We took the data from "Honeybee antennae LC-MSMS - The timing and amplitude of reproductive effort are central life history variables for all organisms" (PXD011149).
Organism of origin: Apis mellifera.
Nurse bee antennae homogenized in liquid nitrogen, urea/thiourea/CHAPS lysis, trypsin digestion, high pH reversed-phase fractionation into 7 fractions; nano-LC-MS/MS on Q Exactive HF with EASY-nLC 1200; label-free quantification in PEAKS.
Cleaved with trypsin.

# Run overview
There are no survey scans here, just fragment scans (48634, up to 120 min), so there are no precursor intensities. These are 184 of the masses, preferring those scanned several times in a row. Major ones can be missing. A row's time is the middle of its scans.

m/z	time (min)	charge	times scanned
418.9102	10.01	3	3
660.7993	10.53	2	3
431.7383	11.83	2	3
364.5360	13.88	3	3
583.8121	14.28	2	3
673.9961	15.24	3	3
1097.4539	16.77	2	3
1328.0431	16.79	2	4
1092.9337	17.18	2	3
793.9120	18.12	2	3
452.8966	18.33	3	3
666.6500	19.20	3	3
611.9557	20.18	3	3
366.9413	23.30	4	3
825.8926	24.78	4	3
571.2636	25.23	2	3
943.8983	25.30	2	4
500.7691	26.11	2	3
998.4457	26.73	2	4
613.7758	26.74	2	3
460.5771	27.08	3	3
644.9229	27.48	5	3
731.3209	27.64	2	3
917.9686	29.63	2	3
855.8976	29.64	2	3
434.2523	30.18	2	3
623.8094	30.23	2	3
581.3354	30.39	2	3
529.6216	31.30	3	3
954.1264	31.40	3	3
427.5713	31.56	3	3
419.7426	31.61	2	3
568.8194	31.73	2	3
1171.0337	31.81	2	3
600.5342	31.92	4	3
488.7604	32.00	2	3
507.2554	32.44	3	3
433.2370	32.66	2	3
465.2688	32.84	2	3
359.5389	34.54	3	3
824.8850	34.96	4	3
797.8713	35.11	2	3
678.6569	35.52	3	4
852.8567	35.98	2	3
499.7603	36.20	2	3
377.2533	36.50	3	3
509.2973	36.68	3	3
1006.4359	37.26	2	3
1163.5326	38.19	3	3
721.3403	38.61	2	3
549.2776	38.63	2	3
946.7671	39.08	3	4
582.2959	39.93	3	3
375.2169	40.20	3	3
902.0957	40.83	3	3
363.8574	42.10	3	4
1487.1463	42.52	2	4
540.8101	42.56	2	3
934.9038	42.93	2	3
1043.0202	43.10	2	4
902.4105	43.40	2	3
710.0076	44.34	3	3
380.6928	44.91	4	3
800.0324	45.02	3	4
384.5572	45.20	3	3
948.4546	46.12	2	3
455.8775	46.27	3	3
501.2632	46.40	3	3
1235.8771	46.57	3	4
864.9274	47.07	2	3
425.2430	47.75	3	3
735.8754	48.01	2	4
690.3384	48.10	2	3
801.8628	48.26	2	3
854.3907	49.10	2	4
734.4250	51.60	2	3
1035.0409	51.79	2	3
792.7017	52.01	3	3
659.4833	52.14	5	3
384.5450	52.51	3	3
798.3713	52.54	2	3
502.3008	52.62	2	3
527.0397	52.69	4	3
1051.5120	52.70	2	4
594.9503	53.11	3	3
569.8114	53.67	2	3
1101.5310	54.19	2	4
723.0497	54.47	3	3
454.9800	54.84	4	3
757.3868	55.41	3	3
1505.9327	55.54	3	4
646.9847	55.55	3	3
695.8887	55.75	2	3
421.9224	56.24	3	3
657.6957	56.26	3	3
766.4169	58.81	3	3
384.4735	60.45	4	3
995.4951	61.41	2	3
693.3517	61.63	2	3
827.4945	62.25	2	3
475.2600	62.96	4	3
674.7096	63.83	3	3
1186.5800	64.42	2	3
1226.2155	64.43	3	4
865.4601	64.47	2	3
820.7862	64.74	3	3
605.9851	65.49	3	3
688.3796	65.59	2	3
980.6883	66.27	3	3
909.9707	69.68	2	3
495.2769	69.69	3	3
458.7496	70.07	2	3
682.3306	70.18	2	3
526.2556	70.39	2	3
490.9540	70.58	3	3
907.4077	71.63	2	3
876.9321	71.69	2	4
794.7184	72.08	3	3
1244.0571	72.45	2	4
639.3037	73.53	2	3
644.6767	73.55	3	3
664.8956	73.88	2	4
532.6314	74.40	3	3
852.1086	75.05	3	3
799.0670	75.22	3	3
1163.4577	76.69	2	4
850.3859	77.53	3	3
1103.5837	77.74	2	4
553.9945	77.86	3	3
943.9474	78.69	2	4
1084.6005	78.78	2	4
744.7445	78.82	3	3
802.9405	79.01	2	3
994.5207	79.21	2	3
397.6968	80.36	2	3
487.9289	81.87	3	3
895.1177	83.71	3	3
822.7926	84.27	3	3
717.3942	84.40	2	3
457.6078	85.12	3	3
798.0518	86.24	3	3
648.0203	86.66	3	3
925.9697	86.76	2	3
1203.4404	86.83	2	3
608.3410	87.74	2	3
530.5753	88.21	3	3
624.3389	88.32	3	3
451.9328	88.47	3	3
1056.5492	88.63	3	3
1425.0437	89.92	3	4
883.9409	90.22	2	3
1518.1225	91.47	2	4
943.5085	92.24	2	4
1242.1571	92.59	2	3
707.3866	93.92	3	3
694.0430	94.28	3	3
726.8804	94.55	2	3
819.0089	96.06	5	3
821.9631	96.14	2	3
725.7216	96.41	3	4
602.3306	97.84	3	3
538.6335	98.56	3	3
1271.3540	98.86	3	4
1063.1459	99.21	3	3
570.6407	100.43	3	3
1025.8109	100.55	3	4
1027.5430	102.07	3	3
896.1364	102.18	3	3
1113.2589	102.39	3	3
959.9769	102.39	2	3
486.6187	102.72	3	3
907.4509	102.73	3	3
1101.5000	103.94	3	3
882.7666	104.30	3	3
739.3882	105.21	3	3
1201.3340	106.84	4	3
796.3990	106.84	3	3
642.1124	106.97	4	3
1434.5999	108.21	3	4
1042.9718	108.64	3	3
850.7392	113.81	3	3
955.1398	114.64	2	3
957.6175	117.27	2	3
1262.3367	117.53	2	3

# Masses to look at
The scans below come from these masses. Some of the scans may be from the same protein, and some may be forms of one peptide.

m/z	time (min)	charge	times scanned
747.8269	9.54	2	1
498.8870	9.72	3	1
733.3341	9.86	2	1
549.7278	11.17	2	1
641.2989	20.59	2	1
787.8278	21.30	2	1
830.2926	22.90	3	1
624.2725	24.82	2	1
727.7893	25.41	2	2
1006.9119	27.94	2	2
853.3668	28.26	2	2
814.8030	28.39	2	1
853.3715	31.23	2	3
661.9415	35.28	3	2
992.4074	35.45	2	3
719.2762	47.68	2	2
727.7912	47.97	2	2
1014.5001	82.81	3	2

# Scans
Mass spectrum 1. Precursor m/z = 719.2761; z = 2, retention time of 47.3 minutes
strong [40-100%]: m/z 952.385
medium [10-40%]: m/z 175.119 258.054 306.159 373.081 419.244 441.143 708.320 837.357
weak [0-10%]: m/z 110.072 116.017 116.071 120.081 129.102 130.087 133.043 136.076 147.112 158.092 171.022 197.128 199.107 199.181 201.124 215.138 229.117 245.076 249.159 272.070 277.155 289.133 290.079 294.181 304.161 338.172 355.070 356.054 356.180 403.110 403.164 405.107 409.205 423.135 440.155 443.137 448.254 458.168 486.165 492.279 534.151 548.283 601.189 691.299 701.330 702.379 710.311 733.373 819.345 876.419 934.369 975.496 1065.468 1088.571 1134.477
Matched peaks: 175.119 y1 +R, 306.159 y2 +M, 419.244 y3 +I, 548.283 y4 +E, 708.320 y5 +C(+57.02), 837.357 y6 +E, 952.385 y7 +D, 1065.468 y8 +I, 258.054 b2 +C(+57.02)N(-17.03), 373.081 b3 +D, 486.165 b4 +I, 601.189 b5 +D, 158.092 y1-NH3, 289.133 y2-NH3, 819.345 y6-H2O, 934.369 y7-H2O, 355.070 b3-H2O, 356.054 b3-NH3, 133.043 a1, 458.168 a4, 201.124 internal-DI-CO, 229.117 internal-DI, 245.076 internal-DE, 272.070 internal-EC(+57.02)-H2O, 290.079 internal-EC(+57.02), 403.164 internal-C(+57.02)EI, 405.107 internal-DEC(+57.02), 534.151 internal-DEC(+57.02)E
Assignment: C(+57.02)N(-17.03)DIDEC(+57.02)EIMR, probability 75% / something unlisted, probability 25%
Source protein: Fibrillin-2 (LOC100577456, A0A7M7MRJ5), if the peptide is right

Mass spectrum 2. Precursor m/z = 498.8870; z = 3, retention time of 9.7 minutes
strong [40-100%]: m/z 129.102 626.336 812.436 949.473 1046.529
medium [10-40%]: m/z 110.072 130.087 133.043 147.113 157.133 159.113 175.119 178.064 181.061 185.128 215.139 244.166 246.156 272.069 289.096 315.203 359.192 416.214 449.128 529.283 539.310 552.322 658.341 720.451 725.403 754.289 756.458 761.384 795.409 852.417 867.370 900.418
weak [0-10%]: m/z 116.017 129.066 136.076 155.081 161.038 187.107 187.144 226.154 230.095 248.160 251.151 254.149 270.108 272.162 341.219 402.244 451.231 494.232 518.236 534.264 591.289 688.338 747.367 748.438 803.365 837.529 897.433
Matched peaks: 147.113 y1 +K, 359.192 y3 +PD, 416.214 y4 +G, 658.341 y6 +EL, 852.417 y8 +GH, 949.473 y9 +P, 1046.529 y10 +P, 289.096 b2 +C(+57.02)Q, 449.128 b3 +C(+57.02), 129.102 y1-H2O, 130.087 y1-NH3, 272.069 b2-NH3, 133.043 a1, 270.108 internal-GPD, 518.236 internal-PPGHE, 534.264 internal-PGHEL, 591.289 internal-PGHELG, 110.072 imm. H
Assignment: C(+57.02)QC(+57.02)PPGHELGPDK, probability 99%
Source protein: Fibrillin-2 (LOC100577456, A0A7M7MRJ5)
Probably co-isolated: ALSVSHQVR [z=2] - 175.119 y1, 185.128 b2, 272.162 b3, 402.244 y3, 626.336 y5, 725.403 y6, 812.436 y7

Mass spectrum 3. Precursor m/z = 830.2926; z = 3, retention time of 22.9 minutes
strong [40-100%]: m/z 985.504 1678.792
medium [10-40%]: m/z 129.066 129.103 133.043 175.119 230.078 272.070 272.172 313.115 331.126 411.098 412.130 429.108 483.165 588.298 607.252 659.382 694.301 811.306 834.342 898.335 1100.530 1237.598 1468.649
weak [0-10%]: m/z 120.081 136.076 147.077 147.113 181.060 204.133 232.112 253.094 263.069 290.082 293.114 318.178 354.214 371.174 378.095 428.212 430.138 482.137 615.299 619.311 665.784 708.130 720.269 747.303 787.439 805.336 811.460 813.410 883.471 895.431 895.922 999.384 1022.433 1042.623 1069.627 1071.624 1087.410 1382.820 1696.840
Matched peaks: 147.113 y1 +K, 204.133 y2 +G, 318.178 y3 +N, 607.252 y5 +C(+57.02)E, 811.306 y7 +GM(+15.99), 898.335 y8 +S, 999.384 y9 +T, 230.078 b2 +DN, 331.126 b3 +T, 129.103 y1-H2O, 834.342 y8-CH4SO, 313.115 b3-H2O, 720.269 b6-NH3, 120.081 imm. F, 133.043 imm. C(cam)
Assignment: DNTFC(+57.02)VDM(+15.99)DEC(+57.02)STSGM(+15.99)C(+57.02)ENGK, probability 90%
Source protein: Fibrillin-2 (LOC100577456, A0A7M7MRJ5)

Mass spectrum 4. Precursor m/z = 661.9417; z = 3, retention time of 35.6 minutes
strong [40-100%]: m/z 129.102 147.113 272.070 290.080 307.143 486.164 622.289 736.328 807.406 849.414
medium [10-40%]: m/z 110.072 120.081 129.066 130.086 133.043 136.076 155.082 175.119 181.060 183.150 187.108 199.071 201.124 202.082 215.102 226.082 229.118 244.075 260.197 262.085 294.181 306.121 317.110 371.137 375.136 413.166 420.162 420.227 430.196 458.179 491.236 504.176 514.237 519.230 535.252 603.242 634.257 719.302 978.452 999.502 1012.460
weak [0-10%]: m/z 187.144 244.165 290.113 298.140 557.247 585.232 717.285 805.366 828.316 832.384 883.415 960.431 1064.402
Matched peaks: 147.113 y1 +K, 307.143 y2 +C(+57.02), 420.227 y3 +I, 535.252 y4 +D, 622.289 y5 +S, 736.328 y6 +N, 849.414 y7 +L, 978.452 y8 +E, 290.080 b2 +EC(+57.02), 504.176 b4 +VD, 603.242 b5 +V, 717.285 b6 +N, 129.102 y1-H2O, 130.086 y1-NH3, 290.113 y2-NH3, 719.302 y6-NH3, 832.384 y7-NH3, 272.070 b2-H2O, 371.137 b3-H2O, 486.164 b4-H2O, 585.232 b5-H2O, 828.316 b7-H2O, 262.085 a2, 187.108 internal-VD-CO, 201.124 internal-DI-CO, 202.082 internal-NS, 215.102 internal-VD, 229.118 internal-DI, 317.110 internal-NSD, 375.136 internal-C(+57.02)VD, 430.196 internal-LNSD, 133.043 imm. C(cam)
Assignment: EC(+57.02)VDVNEC(+57.02)ELNSDIC(+57.02)K, probability 99%
Source protein: Fibrillin-2 (LOC100577456, A0A7M7MRJ5)

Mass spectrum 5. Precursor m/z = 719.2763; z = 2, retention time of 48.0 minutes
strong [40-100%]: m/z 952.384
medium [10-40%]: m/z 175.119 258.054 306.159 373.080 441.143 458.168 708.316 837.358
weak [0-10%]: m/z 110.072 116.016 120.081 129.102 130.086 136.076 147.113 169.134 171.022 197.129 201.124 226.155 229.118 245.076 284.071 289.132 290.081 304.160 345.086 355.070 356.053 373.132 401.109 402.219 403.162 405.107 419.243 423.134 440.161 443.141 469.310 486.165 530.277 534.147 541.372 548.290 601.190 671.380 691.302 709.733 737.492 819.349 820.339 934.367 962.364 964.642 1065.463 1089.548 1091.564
Matched peaks: 175.119 y1 +R, 306.159 y2 +M, 419.243 y3 +I, 548.290 y4 +E, 708.316 y5 +C(+57.02), 837.358 y6 +E, 952.384 y7 +D, 1065.463 y8 +I, 258.054 b2 +C(+57.02)N(-17.03), 373.080 b3 +D, 486.165 b4 +I, 601.190 b5 +D, 289.132 y2-NH3, 402.219 y3-NH3, 530.277 y4-H2O, 819.349 y6-H2O, 820.339 y6-NH3, 934.367 y7-H2O, 355.070 b3-H2O, 356.053 b3-NH3, 345.086 a3, 458.168 a4, 201.124 internal-DI-CO, 229.118 internal-DI, 245.076 internal-DE, 290.081 internal-EC(+57.02), 403.162 internal-C(+57.02)EI, 405.107 internal-DEC(+57.02), 534.147 internal-DEC(+57.02)E
Assignment: C(+57.02)N(-17.03)DIDEC(+57.02)EIMR, probability 75% / something unlisted, probability 25%
Source protein: Fibrillin-2 (LOC100577456, A0A7M7MRJ5), if the peptide is right

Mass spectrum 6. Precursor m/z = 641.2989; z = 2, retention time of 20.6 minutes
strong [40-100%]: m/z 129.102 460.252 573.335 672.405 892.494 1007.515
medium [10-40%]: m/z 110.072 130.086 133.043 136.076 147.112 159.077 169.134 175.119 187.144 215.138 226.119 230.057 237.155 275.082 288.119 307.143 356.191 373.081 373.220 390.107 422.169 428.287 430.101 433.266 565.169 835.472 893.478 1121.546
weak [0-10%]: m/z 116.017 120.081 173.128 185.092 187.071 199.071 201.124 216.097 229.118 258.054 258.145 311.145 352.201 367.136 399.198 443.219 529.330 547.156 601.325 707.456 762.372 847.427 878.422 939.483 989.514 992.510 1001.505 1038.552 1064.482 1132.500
Matched peaks: 175.119 y1 +R, 373.220 y3 +PT, 460.252 y4 +S, 573.335 y5 +L, 672.405 y6 +V, 835.472 y7 +Y, 892.494 y8 +G, 1007.515 y9 +D, 1121.546 y10 +N, 275.082 b2 +C(+57.02)N, 390.107 b3 +D, 356.191 y3-NH3, 443.219 y4-NH3, 989.514 y9-H2O, 258.054 b2-NH3, 373.081 b3-NH3, 430.101 b4-NH3, 133.043 a1, 173.128 internal-LS-CO, 185.092 internal-SP, 201.124 internal-LS, 136.076 imm. Y
Assignment: C(+57.02)NDGYVLSPTR, probability 99%
Source protein: Fibrillin-2 (LOC100577456, A0A7M7MRJ5)

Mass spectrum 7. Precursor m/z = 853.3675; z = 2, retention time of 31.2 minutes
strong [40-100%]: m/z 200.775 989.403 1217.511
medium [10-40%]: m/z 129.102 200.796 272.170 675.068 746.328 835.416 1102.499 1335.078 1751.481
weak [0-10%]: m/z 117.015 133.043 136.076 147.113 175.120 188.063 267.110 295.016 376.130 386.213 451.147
Matched peaks: 175.120 y1 +R, 272.170 y2 +P, 386.213 y3 +N, 746.328 y6 +C(+57.02)AE, 989.403 y8 +NE, 1102.499 y9 +I, 1217.511 y10 +D, 376.130 b3 +NTC(+57.02), 133.043 imm. C(cam)
Assignment: NTC(+57.02)IDINEC(+57.02)AENPR, probability 99%
Source protein: Fibrillin-2 (LOC100577456, A0A7M7MRJ5)

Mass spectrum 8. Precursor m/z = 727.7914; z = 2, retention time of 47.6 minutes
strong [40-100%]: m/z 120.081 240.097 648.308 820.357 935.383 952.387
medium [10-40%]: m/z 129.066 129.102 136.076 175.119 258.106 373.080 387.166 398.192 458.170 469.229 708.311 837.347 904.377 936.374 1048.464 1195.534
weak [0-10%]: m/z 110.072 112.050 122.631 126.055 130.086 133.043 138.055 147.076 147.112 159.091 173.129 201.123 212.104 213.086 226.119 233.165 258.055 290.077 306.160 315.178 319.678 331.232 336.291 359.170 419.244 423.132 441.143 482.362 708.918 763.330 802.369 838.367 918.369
Matched peaks: 175.119 y1 +R, 306.160 y2 +M, 419.244 y3 +I, 708.311 y5 +C(+57.02)E, 952.387 y7 +DE, 258.055 b2-NH3, 373.080 b3-NH3, 133.043 a1
Assignment: C(+57.02)NDIDEC(+57.02)EIMR, probability 99%
Source protein: Fibrillin-2 (LOC100577456, A0A7M7MRJ5)

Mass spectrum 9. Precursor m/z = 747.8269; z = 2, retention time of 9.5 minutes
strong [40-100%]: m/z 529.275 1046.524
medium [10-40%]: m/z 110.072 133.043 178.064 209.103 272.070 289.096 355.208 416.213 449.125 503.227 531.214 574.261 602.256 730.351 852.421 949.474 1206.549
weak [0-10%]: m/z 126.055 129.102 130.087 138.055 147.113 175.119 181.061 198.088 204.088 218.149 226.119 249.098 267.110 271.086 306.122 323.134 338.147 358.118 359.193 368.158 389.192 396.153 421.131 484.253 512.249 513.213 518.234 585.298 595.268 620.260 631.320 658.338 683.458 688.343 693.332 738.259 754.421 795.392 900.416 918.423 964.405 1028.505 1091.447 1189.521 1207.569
Same neutral mass as scan 2, at another charge and at about the same time. Recurring here: scan 2's b3, y1, y3, y4, y6, y8, y9 and y10.
Matched peaks: 147.113 y1 +K, 359.193 y3 +PD, 416.213 y4 +G, 658.338 y6 +EL, 795.392 y7 +H, 852.421 y8 +G, 949.474 y9 +P, 1046.524 y10 +P, 1206.549 y11 +C(+57.02), 289.096 b2 +C(+57.02)Q, 449.125 b3 +C(+57.02), 129.102 y1-H2O, 130.087 y1-NH3, 389.192 y7-H2O 2+, 1028.505 y10-H2O, 1189.521 y11-NH3, 595.268 y11-NH3 2+, 271.086 b2-H2O, 272.070 b2-NH3, 531.214 b9-H2O 2+, 133.043 a1, 421.131 a3, 249.098 internal-HE-H2O, 267.110 internal-HE, 518.234 internal-PPGHE, 631.320 internal-PPGHEL, 110.072 imm. H
Assignment: C(+57.02)QC(+57.02)PPGHELGPDK, probability 99%
Source protein: Fibrillin-2 (LOC100577456, A0A7M7MRJ5)

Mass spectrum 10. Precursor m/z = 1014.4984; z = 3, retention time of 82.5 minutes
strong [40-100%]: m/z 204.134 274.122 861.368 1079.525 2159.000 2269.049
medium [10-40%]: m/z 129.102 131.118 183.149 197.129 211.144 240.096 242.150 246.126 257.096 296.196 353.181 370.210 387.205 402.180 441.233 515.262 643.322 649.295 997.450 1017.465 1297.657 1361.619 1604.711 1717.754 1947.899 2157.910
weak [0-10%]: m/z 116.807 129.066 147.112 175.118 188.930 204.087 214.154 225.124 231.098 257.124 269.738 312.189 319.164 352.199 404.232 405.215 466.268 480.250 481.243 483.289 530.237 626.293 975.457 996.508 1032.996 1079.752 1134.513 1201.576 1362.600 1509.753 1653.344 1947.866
Matched peaks: 147.112 y1 +K, 204.134 y2 +G, 319.164 y3 +N(+0.98), 649.295 y6 +IC(+57.02)G, 861.368 y8 +PD, 1017.465 y9 +R, 1201.576 y11 +AL, 1361.619 y12 +C(+57.02), 1604.711 y14 +NE, 1947.899 y17 +TEI, 1079.525 y19 2+ +PI, 274.122 b2 +LC(+57.02), 387.205 b3 +L, 515.262 b4 +Q, 643.322 b5 +Q, 129.102 y1-H2O, 2269.049 y20-NH3, 626.293 b5-NH3, 246.126 a2, 183.149 internal-PI-CO, 211.144 internal-PI, 214.154 internal-LQ-CO, 231.098 internal-TE, 242.150 internal-LQ, 257.124 internal-QQ, 312.189 internal-PIT, 370.210 internal-LQQ, 402.180 internal-C(+57.02)LQ, 441.233 internal-PITE, 483.289 internal-LQQL, 530.237 internal-C(+57.02)LQQ
Assignment: LC(+57.02)LQQLQPITEINEC(+57.02)ALRPDIC(+57.02)GN(+0.98)GK, probability 99%
Source protein: Fibrillin-2 (LOC100577456, A0A7M7MRJ5)

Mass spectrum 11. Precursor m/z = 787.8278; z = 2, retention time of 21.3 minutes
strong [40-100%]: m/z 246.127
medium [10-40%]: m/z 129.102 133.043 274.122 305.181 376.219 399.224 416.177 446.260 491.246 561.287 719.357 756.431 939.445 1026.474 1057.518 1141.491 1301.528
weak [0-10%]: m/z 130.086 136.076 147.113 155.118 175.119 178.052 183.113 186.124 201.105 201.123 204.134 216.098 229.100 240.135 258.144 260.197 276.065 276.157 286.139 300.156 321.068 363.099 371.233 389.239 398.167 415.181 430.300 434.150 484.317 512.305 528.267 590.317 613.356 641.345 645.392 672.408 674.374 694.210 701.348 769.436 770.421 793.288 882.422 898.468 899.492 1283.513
Matched peaks: 147.113 y1 +K, 204.134 y2 +G, 305.181 y3 +T, 376.219 y4 +A, 491.246 y5 +D, 590.317 y6 +V, 719.357 y7 +E, 882.422 y8 +Y, 939.445 y9 +G, 1026.474 y10 +S, 1141.491 y11 +D, 1301.528 y12 +C(+57.02), 274.122 b2 +C(+57.02)I, 434.150 b3 +C(+57.02), 129.102 y1-H2O, 130.086 y1-NH3, 186.124 y2-H2O, 701.348 y7-H2O, 1283.513 y12-H2O, 133.043 a1, 246.127 a2, 276.065 internal-C(+57.02)D, 286.139 internal-VDA, 363.099 internal-C(+57.02)DS, 415.181 internal-EVDA, 136.076 imm. Y
Assignment: C(+57.02)IC(+57.02)DSGYEVDATGK, probability 99%
Source protein: Fibrillin-2 (LOC100577456, A0A7M7MRJ5)

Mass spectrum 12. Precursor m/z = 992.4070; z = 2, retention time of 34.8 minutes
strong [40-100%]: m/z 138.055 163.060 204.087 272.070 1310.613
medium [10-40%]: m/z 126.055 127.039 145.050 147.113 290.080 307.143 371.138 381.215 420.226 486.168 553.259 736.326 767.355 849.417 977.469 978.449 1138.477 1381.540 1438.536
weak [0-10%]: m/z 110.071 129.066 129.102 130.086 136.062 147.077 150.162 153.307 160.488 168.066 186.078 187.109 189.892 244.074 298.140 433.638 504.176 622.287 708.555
Same neutral mass as scan 4, in a different charge state. The peaks in common include scan 4's b4, y1, y2, y3, y5, y6, y7 and y8.
Matched peaks: 147.113 y1 +K, 307.143 y2 +C(+57.02), 420.226 y3 +I, 622.287 y5 +SD, 736.326 y6 +N, 849.417 y7 +L, 978.449 y8 +E, 1138.477 y9 +C(+57.02), 290.080 b2 +EC(+57.02), 504.176 b4 +VD, 129.102 y1-H2O, 130.086 y1-NH3, 272.070 b2-H2O, 371.138 b3-H2O, 486.168 b4-H2O
Assignment: EC(+57.02)VDVNEC(+57.02)ELNSDIC(+57.02)K, probability 99%
Source protein: Fibrillin-2 (LOC100577456, A0A7M7MRJ5)

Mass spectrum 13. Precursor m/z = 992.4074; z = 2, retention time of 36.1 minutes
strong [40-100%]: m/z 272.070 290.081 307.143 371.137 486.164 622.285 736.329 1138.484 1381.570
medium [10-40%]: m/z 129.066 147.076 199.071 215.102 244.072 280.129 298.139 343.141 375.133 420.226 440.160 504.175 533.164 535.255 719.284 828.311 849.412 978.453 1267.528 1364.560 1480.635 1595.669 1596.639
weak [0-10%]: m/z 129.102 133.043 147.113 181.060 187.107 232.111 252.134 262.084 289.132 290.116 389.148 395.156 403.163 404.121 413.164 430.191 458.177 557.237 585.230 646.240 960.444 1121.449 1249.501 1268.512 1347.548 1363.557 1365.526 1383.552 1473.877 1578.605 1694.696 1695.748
The same precursor as scan 12. Shared peaks include that scan's y1, y2, y3, y5, y6, y7, y8 and y9.
Matched peaks: 147.113 y1 +K, 307.143 y2 +C(+57.02), 420.226 y3 +I, 535.255 y4 +D, 622.285 y5 +S, 736.329 y6 +N, 849.412 y7 +L, 978.453 y8 +E, 1138.484 y9 +C(+57.02), 1267.528 y10 +E, 1381.570 y11 +N, 1480.635 y12 +V, 1595.669 y13 +D, 290.081 b2 +EC(+57.02), 389.148 b3 +V, 504.175 b4 +D, 129.102 y1-H2O, 289.132 y2-H2O, 290.116 y2-NH3, 960.444 y8-H2O, 1121.449 y9-NH3, 1363.557 y11-H2O, 272.070 b2-H2O, 371.137 b3-H2O, 486.164 b4-H2O, 585.230 b5-H2O, 828.311 b7-H2O, 262.084 a2, 187.107 internal-VD-CO, 215.102 internal-VD, 375.133 internal-C(+57.02)VD, 403.163 internal-C(+57.02)EL, 404.121 internal-NEC(+57.02), 430.191 internal-LNSD, 533.164 internal-NEC(+57.02)E, 133.043 imm. C(cam)
Assignment: EC(+57.02)VDVNEC(+57.02)ELNSDIC(+57.02)K, probability 99%
Source protein: Fibrillin-2 (LOC100577456, A0A7M7MRJ5)

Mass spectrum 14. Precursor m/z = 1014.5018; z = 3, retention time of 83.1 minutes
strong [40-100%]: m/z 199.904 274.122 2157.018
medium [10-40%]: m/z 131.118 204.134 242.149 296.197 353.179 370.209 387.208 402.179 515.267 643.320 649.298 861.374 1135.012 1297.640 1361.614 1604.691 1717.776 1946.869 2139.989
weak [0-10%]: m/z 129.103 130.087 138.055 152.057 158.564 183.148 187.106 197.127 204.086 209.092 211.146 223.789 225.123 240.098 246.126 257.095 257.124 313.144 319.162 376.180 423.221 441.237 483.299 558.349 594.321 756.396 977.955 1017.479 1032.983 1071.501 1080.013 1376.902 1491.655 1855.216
The same precursor as scan 10. The peaks in common include scan 10's b5, y2, y3, y6, y8, y9, y12 and y14.
Matched peaks: 204.134 y2 +GK, 319.162 y3 +N(+0.98), 376.180 y4 +G, 649.298 y6 +IC(+57.02), 861.374 y8 +PD, 1017.479 y9 +R, 1361.614 y12 +C(+57.02)AL, 1604.691 y14 +NE, 1717.776 y15 +I, 274.122 b2 +LC(+57.02), 387.208 b3 +L, 515.267 b4 +Q, 643.320 b5 +Q, 756.396 b6 +L, 129.103 y1-H2O, 130.087 y1-NH3, 187.106 y2-NH3, 2139.989 y19-H2O, 1135.012 y20-NH3 2+, 246.126 a2, 370.209 internal-LQQ, 402.179 internal-C(+57.02)LQ
Assignment: LC(+57.02)LQQLQPITEINEC(+57.02)ALRPDIC(+57.02)GN(+0.98)GK, probability 99%
Source protein: Fibrillin-2 (LOC100577456, A0A7M7MRJ5)

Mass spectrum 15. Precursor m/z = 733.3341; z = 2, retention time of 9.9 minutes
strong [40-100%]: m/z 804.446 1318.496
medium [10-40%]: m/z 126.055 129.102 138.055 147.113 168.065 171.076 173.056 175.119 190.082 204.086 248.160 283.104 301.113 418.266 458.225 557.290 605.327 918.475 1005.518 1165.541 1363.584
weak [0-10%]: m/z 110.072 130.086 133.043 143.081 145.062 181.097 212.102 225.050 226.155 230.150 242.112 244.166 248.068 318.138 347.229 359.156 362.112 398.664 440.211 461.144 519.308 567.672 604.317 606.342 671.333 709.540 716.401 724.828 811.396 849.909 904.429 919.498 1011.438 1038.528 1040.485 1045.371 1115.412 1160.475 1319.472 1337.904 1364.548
Matched peaks: 147.113 y1 +K, 248.160 y2 +T, 347.229 y3 +V, 418.266 y4 +A, 519.308 y5 +T, 606.342 y6 +S, 804.446 y8 +PT, 1005.518 y10 +SN, 1165.541 y11 +C(+57.02), 173.056 b2 +DG, 301.113 b3 +Q, 461.144 b4 +C(+57.02), 129.102 y1-H2O, 130.086 y1-NH3, 230.150 y2-H2O, 283.104 b3-H2O, 145.062 a2, 362.112 internal-C(+57.02)SN, 458.225 internal-PTSTA, 557.290 internal-PTSTAV, 133.043 imm. C(cam)
Assignment: DGQC(+57.02)SNPTSTAVTK, probability 99%
Source protein: Fibrillin-2 (LOC100577456, A0A7M7MRJ5)

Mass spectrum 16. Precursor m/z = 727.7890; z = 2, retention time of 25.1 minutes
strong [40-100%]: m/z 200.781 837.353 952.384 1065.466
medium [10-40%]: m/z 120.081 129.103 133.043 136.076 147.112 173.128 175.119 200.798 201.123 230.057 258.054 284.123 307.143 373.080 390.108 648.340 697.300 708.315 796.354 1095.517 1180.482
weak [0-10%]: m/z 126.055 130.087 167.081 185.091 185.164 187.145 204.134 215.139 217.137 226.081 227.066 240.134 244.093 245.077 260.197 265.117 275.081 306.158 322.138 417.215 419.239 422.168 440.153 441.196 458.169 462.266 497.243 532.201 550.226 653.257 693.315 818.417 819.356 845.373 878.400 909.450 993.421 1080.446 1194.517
Same precursor as scan 8, but 23 min earlier. Shared peaks include scan 8's y1, y2, y3, y5 and y7.
Matched peaks: 175.119 y1 +R, 306.158 y2 +M, 419.239 y3 +I, 708.315 y5 +C(+57.02)E, 837.353 y6 +E, 952.384 y7 +D, 1065.466 y8 +I, 1180.482 y9 +D, 275.081 b2 +C(+57.02)N, 390.108 b3 +D, 819.356 y6-H2O, 258.054 b2-NH3, 373.080 b3-NH3, 133.043 a1, 227.066 internal-DE-H2O, 245.077 internal-DE
Assignment: C(+57.02)NDIDEC(+57.02)EIMR, probability 99%
Source protein: Fibrillin-2 (LOC100577456, A0A7M7MRJ5)
Probably co-isolated: GSNTGELVFQDC(+57.02)K [z=2] - 147.112 y1, 307.143 y2, 422.168 y3, 550.226 y4, 909.450 y7, 1095.517 y9

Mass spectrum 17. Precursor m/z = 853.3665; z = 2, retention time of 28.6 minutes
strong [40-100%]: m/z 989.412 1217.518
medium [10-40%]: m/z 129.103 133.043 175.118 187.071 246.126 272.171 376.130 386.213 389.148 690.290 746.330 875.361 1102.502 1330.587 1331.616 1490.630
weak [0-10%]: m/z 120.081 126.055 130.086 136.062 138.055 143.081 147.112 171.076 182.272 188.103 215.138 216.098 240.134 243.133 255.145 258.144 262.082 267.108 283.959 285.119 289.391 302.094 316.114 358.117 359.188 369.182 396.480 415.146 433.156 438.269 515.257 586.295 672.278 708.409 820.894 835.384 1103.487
The same precursor as scan 7, but 3 min earlier. Shared peaks include that scan's b3, y1, y2, y3, y6, y8, y9 and y10.
Matched peaks: 175.118 y1 +R, 272.171 y2 +P, 386.213 y3 +N, 515.257 y4 +E, 586.295 y5 +A, 746.330 y6 +C(+57.02), 875.361 y7 +E, 989.412 y8 +N, 1102.502 y9 +I, 1217.518 y10 +D, 1330.587 y11 +I, 1490.630 y12 +C(+57.02), 216.098 b2 +NT, 376.130 b3 +C(+57.02), 255.145 y2-NH3, 369.182 y3-NH3, 358.117 b3-H2O, 188.103 a2, 389.148 internal-C(+57.02)ID, 133.043 imm. C(cam)
Assignment: NTC(+57.02)IDINEC(+57.02)AENPR, probability 99%
Source protein: Fibrillin-2 (LOC100577456, A0A7M7MRJ5)

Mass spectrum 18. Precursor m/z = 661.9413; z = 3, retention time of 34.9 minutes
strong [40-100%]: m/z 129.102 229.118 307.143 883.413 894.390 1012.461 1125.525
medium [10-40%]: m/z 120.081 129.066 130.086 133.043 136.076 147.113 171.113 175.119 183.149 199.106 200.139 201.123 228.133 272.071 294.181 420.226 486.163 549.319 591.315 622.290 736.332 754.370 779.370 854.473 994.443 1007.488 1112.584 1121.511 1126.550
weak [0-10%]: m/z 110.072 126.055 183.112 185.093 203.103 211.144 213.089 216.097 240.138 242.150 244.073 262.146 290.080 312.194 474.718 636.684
The same precursor as scan 4. Recurring here: scan 4's b2, y1, y2, y3, y5 and y6.
Matched peaks: 147.113 y1 +K, 307.143 y2 +C(+57.02), 420.226 y3 +I, 622.290 y5 +SD, 736.332 y6 +N, 290.080 b2 +EC(+57.02), 129.102 y1-H2O, 130.086 y1-NH3, 272.071 b2-H2O, 486.163 b4-H2O, 133.043 imm. C(cam)
Assignment: EC(+57.02)VDVNEC(+57.02)ELNSDIC(+57.02)K, probability 90%
Source protein: Fibrillin-2 (LOC100577456, A0A7M7MRJ5)

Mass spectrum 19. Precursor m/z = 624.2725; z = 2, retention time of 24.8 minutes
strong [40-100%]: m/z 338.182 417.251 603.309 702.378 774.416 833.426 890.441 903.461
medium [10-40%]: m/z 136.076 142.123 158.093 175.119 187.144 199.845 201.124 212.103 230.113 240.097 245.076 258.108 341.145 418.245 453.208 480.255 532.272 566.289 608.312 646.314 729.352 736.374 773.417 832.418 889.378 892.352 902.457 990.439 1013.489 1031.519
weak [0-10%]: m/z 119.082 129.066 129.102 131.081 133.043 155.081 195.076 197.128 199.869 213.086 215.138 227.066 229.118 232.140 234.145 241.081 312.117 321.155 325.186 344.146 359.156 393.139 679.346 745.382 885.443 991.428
Matched peaks: 175.119 y1 +R, 338.182 y2 +Y, 453.208 y3 +D, 566.289 y4 +L, 729.352 y5 +Y, 889.378 y6 +C(+57.02), 990.439 y7 +T, 258.108 b2 +QE, 359.156 b3 +T, 158.093 y1-NH3, 321.155 y2-NH3, 240.097 b2-H2O, 241.081 b2-NH3, 341.145 b3-H2O, 892.352 b7-H2O, 230.113 a2, 133.043 imm. C(cam), 136.076 imm. Y
Assignment: QETC(+57.02)YLDYR, probability 99%
Source protein: Fibrillin-2 (LOC100577456, A0A7M7MRJ5)
Probably co-isolated: LTQEAVADLER [z=2] - 215.138 b2, 532.272 y4, 603.309 y5, 702.378 y6, 773.417 y7, 902.457 y8

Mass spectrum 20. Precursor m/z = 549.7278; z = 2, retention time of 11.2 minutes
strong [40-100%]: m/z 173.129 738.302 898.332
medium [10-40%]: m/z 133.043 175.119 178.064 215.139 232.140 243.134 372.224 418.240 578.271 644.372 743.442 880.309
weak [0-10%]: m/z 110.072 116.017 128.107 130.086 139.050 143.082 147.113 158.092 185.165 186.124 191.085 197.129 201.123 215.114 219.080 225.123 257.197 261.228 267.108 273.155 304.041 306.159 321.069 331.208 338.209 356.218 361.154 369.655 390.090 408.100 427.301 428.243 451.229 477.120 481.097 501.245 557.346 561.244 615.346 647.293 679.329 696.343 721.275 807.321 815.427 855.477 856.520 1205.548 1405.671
Matched peaks: 175.119 y1 +R, 232.140 y2 +G, 331.208 y3 +V, 418.240 y4 +S, 578.271 y5 +C(+57.02), 738.302 y6 +C(+57.02), 369.655 y6 2+, 898.332 y7 +C(+57.02), 201.123 b2 +SL, 361.154 b3 +C(+57.02), 158.092 y1-NH3, 215.114 y2-NH3, 561.244 y5-NH3, 721.275 y6-NH3, 173.129 a2, 321.069 internal-C(+57.02)C(+57.02), 390.090 internal-C(+57.02)C(+57.02)S-H2O, 408.100 internal-C(+57.02)C(+57.02)S, 481.097 internal-C(+57.02)C(+57.02)C(+57.02), 133.043 imm. C(cam)
Assignment: SLC(+57.02)C(+57.02)C(+57.02)SVGR, probability 99%
Source protein: Fibrillin-2 (LOC100577456, A0A7M7MRJ5)
Probably co-isolated: ELLVSGKPQK [z=2] - 147.113 y1, 243.134 b2, 356.218 b3, 372.224 y3, 644.372 y6, 743.442 y7, 856.520 y8

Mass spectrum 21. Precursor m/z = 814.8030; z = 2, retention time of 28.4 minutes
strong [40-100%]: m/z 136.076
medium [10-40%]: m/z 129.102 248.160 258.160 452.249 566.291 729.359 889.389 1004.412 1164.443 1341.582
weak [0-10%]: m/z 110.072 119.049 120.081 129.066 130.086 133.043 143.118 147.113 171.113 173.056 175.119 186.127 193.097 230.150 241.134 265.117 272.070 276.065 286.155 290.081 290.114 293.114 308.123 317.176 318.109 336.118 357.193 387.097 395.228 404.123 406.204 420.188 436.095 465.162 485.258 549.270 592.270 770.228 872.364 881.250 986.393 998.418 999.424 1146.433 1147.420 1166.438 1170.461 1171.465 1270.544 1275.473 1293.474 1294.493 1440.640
Matched peaks: 147.113 y1 +K, 248.160 y2 +T, 395.228 y3 +F, 452.249 y4 +G, 566.291 y5 +N, 729.359 y6 +Y, 889.389 y7 +C(+57.02), 1004.412 y8 +D, 1164.443 y9 +C(+57.02), 1293.474 y10 +E, 173.056 b2 +DG, 336.118 b3 +Y, 465.162 b4 +E, 129.102 y1-H2O, 130.086 y1-NH3, 230.150 y2-H2O, 549.270 y5-NH3, 872.364 y7-NH3, 986.393 y8-H2O, 1146.433 y9-H2O, 1147.420 y9-NH3, 1275.473 y10-H2O, 318.109 b3-H2O, 308.123 a3, 265.117 internal-YE-CO, 272.070 internal-EC(+57.02)-H2O, 276.065 internal-C(+57.02)D, 290.081 internal-EC(+57.02), 293.114 internal-YE, 420.188 internal-NGFT, 436.095 internal-C(+57.02)DC(+57.02), 120.081 imm. F, 133.043 imm. C(cam), 136.076 imm. Y
Assignment: DGYEC(+57.02)DC(+57.02)YNGFTK, probability 99%
Source protein: Fibrillin-2 (LOC100577456, A0A7M7MRJ5)

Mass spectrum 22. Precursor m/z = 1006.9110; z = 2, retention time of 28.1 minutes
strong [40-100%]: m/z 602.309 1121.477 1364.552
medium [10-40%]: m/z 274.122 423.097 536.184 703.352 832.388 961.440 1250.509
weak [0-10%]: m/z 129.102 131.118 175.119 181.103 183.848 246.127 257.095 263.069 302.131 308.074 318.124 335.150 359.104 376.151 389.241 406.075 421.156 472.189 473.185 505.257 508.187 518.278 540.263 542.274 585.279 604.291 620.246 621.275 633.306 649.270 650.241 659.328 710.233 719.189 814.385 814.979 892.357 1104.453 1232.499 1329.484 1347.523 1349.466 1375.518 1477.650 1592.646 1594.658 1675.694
Matched peaks: 175.119 y1 +R, 335.150 y2 +C(+57.02), 505.257 y4 +GL, 602.309 y5 +P, 703.352 y6 +T, 832.388 y7 +E, 961.440 y8 +E, 1121.477 y9 +C(+57.02), 1250.509 y10 +E, 1364.552 y11 +N, 1477.650 y12 +I, 1592.646 y13 +D, 274.122 b2 +IC(+57.02), 421.156 b3 +M(+15.99), 536.184 b4 +D, 649.270 b5 +I, 892.357 b7 +NE, 318.124 y2-NH3, 585.279 y5-NH3, 814.385 y7-H2O, 1104.453 y9-NH3, 1232.499 y10-H2O, 1347.523 y11-NH3, 472.189 b4-CH4SO, 246.127 a2, 508.187 a4, 621.275 a5, 263.069 internal-M(+15.99)D, 308.074 internal-C(+57.02)M(+15.99), 376.151 internal-M(+15.99)DI, 423.097 internal-C(+57.02)M(+15.99)D
Assignment: IC(+57.02)M(+15.99)DINEC(+57.02)EETPGLC(+57.02)R, probability 99%
Source protein: Fibrillin-2 (LOC100577456, A0A7M7MRJ5)

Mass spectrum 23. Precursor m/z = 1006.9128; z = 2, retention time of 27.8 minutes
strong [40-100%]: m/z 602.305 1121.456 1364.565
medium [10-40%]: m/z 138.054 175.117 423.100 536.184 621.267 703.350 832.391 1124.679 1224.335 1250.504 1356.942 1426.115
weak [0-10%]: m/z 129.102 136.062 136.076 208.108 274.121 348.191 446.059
The same precursor as scan 22 and at about the same time. The peaks in common include that scan's b4, y1, y5, y6, y7, y9, y10 and y11.
Matched peaks: 175.117 y1 +R, 602.305 y5, 703.350 y6 +T, 832.391 y7 +E, 1121.456 y9 +C(+57.02)E, 1250.504 y10 +E, 1364.565 y11 +N, 274.121 b2 +IC(+57.02), 536.184 b4 +M(+15.99)D, 423.100 internal-C(+57.02)M(+15.99)D
Assignment: IC(+57.02)M(+15.99)DINEC(+57.02)EETPGLC(+57.02)R, probability 99%
Source protein: Fibrillin-2 (LOC100577456, A0A7M7MRJ5)

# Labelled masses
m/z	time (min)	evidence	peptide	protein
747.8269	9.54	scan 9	C(+57.02)QC(+57.02)PPGHELGPDK	Fibrillin-2 (A0A7M7MRJ5)
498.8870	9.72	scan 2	C(+57.02)QC(+57.02)PPGHELGPDK	Fibrillin-2 (A0A7M7MRJ5)
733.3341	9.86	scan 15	DGQC(+57.02)SNPTSTAVTK	Fibrillin-2 (A0A7M7MRJ5)
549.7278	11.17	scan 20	SLC(+57.02)C(+57.02)C(+57.02)SVGR	Fibrillin-2 (A0A7M7MRJ5)
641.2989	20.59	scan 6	C(+57.02)NDGYVLSPTR	Fibrillin-2 (A0A7M7MRJ5)
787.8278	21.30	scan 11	C(+57.02)IC(+57.02)DSGYEVDATGK	Fibrillin-2 (A0A7M7MRJ5)
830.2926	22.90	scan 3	DNTFC(+57.02)VDM(+15.99)DEC(+57.02)STSGM(+15.99)C(+57.02)ENGK	Fibrillin-2 (A0A7M7MRJ5)
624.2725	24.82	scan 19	QETC(+57.02)YLDYR	Fibrillin-2 (A0A7M7MRJ5)
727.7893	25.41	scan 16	C(+57.02)NDIDEC(+57.02)EIMR	Fibrillin-2 (A0A7M7MRJ5)
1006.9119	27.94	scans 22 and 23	IC(+57.02)M(+15.99)DINEC(+57.02)EETPGLC(+57.02)R	Fibrillin-2 (A0A7M7MRJ5)
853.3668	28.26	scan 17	NTC(+57.02)IDINEC(+57.02)AENPR	Fibrillin-2 (A0A7M7MRJ5)
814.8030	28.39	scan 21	DGYEC(+57.02)DC(+57.02)YNGFTK	Fibrillin-2 (A0A7M7MRJ5)
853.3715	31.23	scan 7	NTC(+57.02)IDINEC(+57.02)AENPR	Fibrillin-2 (A0A7M7MRJ5)
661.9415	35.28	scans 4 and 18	EC(+57.02)VDVNEC(+57.02)ELNSDIC(+57.02)K	Fibrillin-2 (A0A7M7MRJ5)
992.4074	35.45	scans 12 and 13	EC(+57.02)VDVNEC(+57.02)ELNSDIC(+57.02)K	Fibrillin-2 (A0A7M7MRJ5)
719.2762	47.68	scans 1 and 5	C(+57.02)N(-17.03)DIDEC(+57.02)EIMR (uncertain)	Fibrillin-2 (A0A7M7MRJ5), if the peptide is right
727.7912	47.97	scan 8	C(+57.02)NDIDEC(+57.02)EIMR	Fibrillin-2 (A0A7M7MRJ5)
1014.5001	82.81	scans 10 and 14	LC(+57.02)LQQLQPITEINEC(+57.02)ALRPDIC(+57.02)GN(+0.98)GK	Fibrillin-2 (A0A7M7MRJ5)

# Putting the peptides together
- Scans 2, 3, 4, 6, 7, 8, 9, 10, 11, 12, 13, 14, 15, 16, 17, 18, 19, 20, 21, 22 and 23: 13 peptides of Fibrillin-2 (LOC100577456, A0A7M7MRJ5). These scans cover residues 400-425, 431-443, 516-540, 567-587, 666-679, 751-764, 914-929, 963-971, 986-994, 1067-1077, 1108-1123 and 1136-1148 of its 2876 residues. Scans 1 and 5 may belong here too.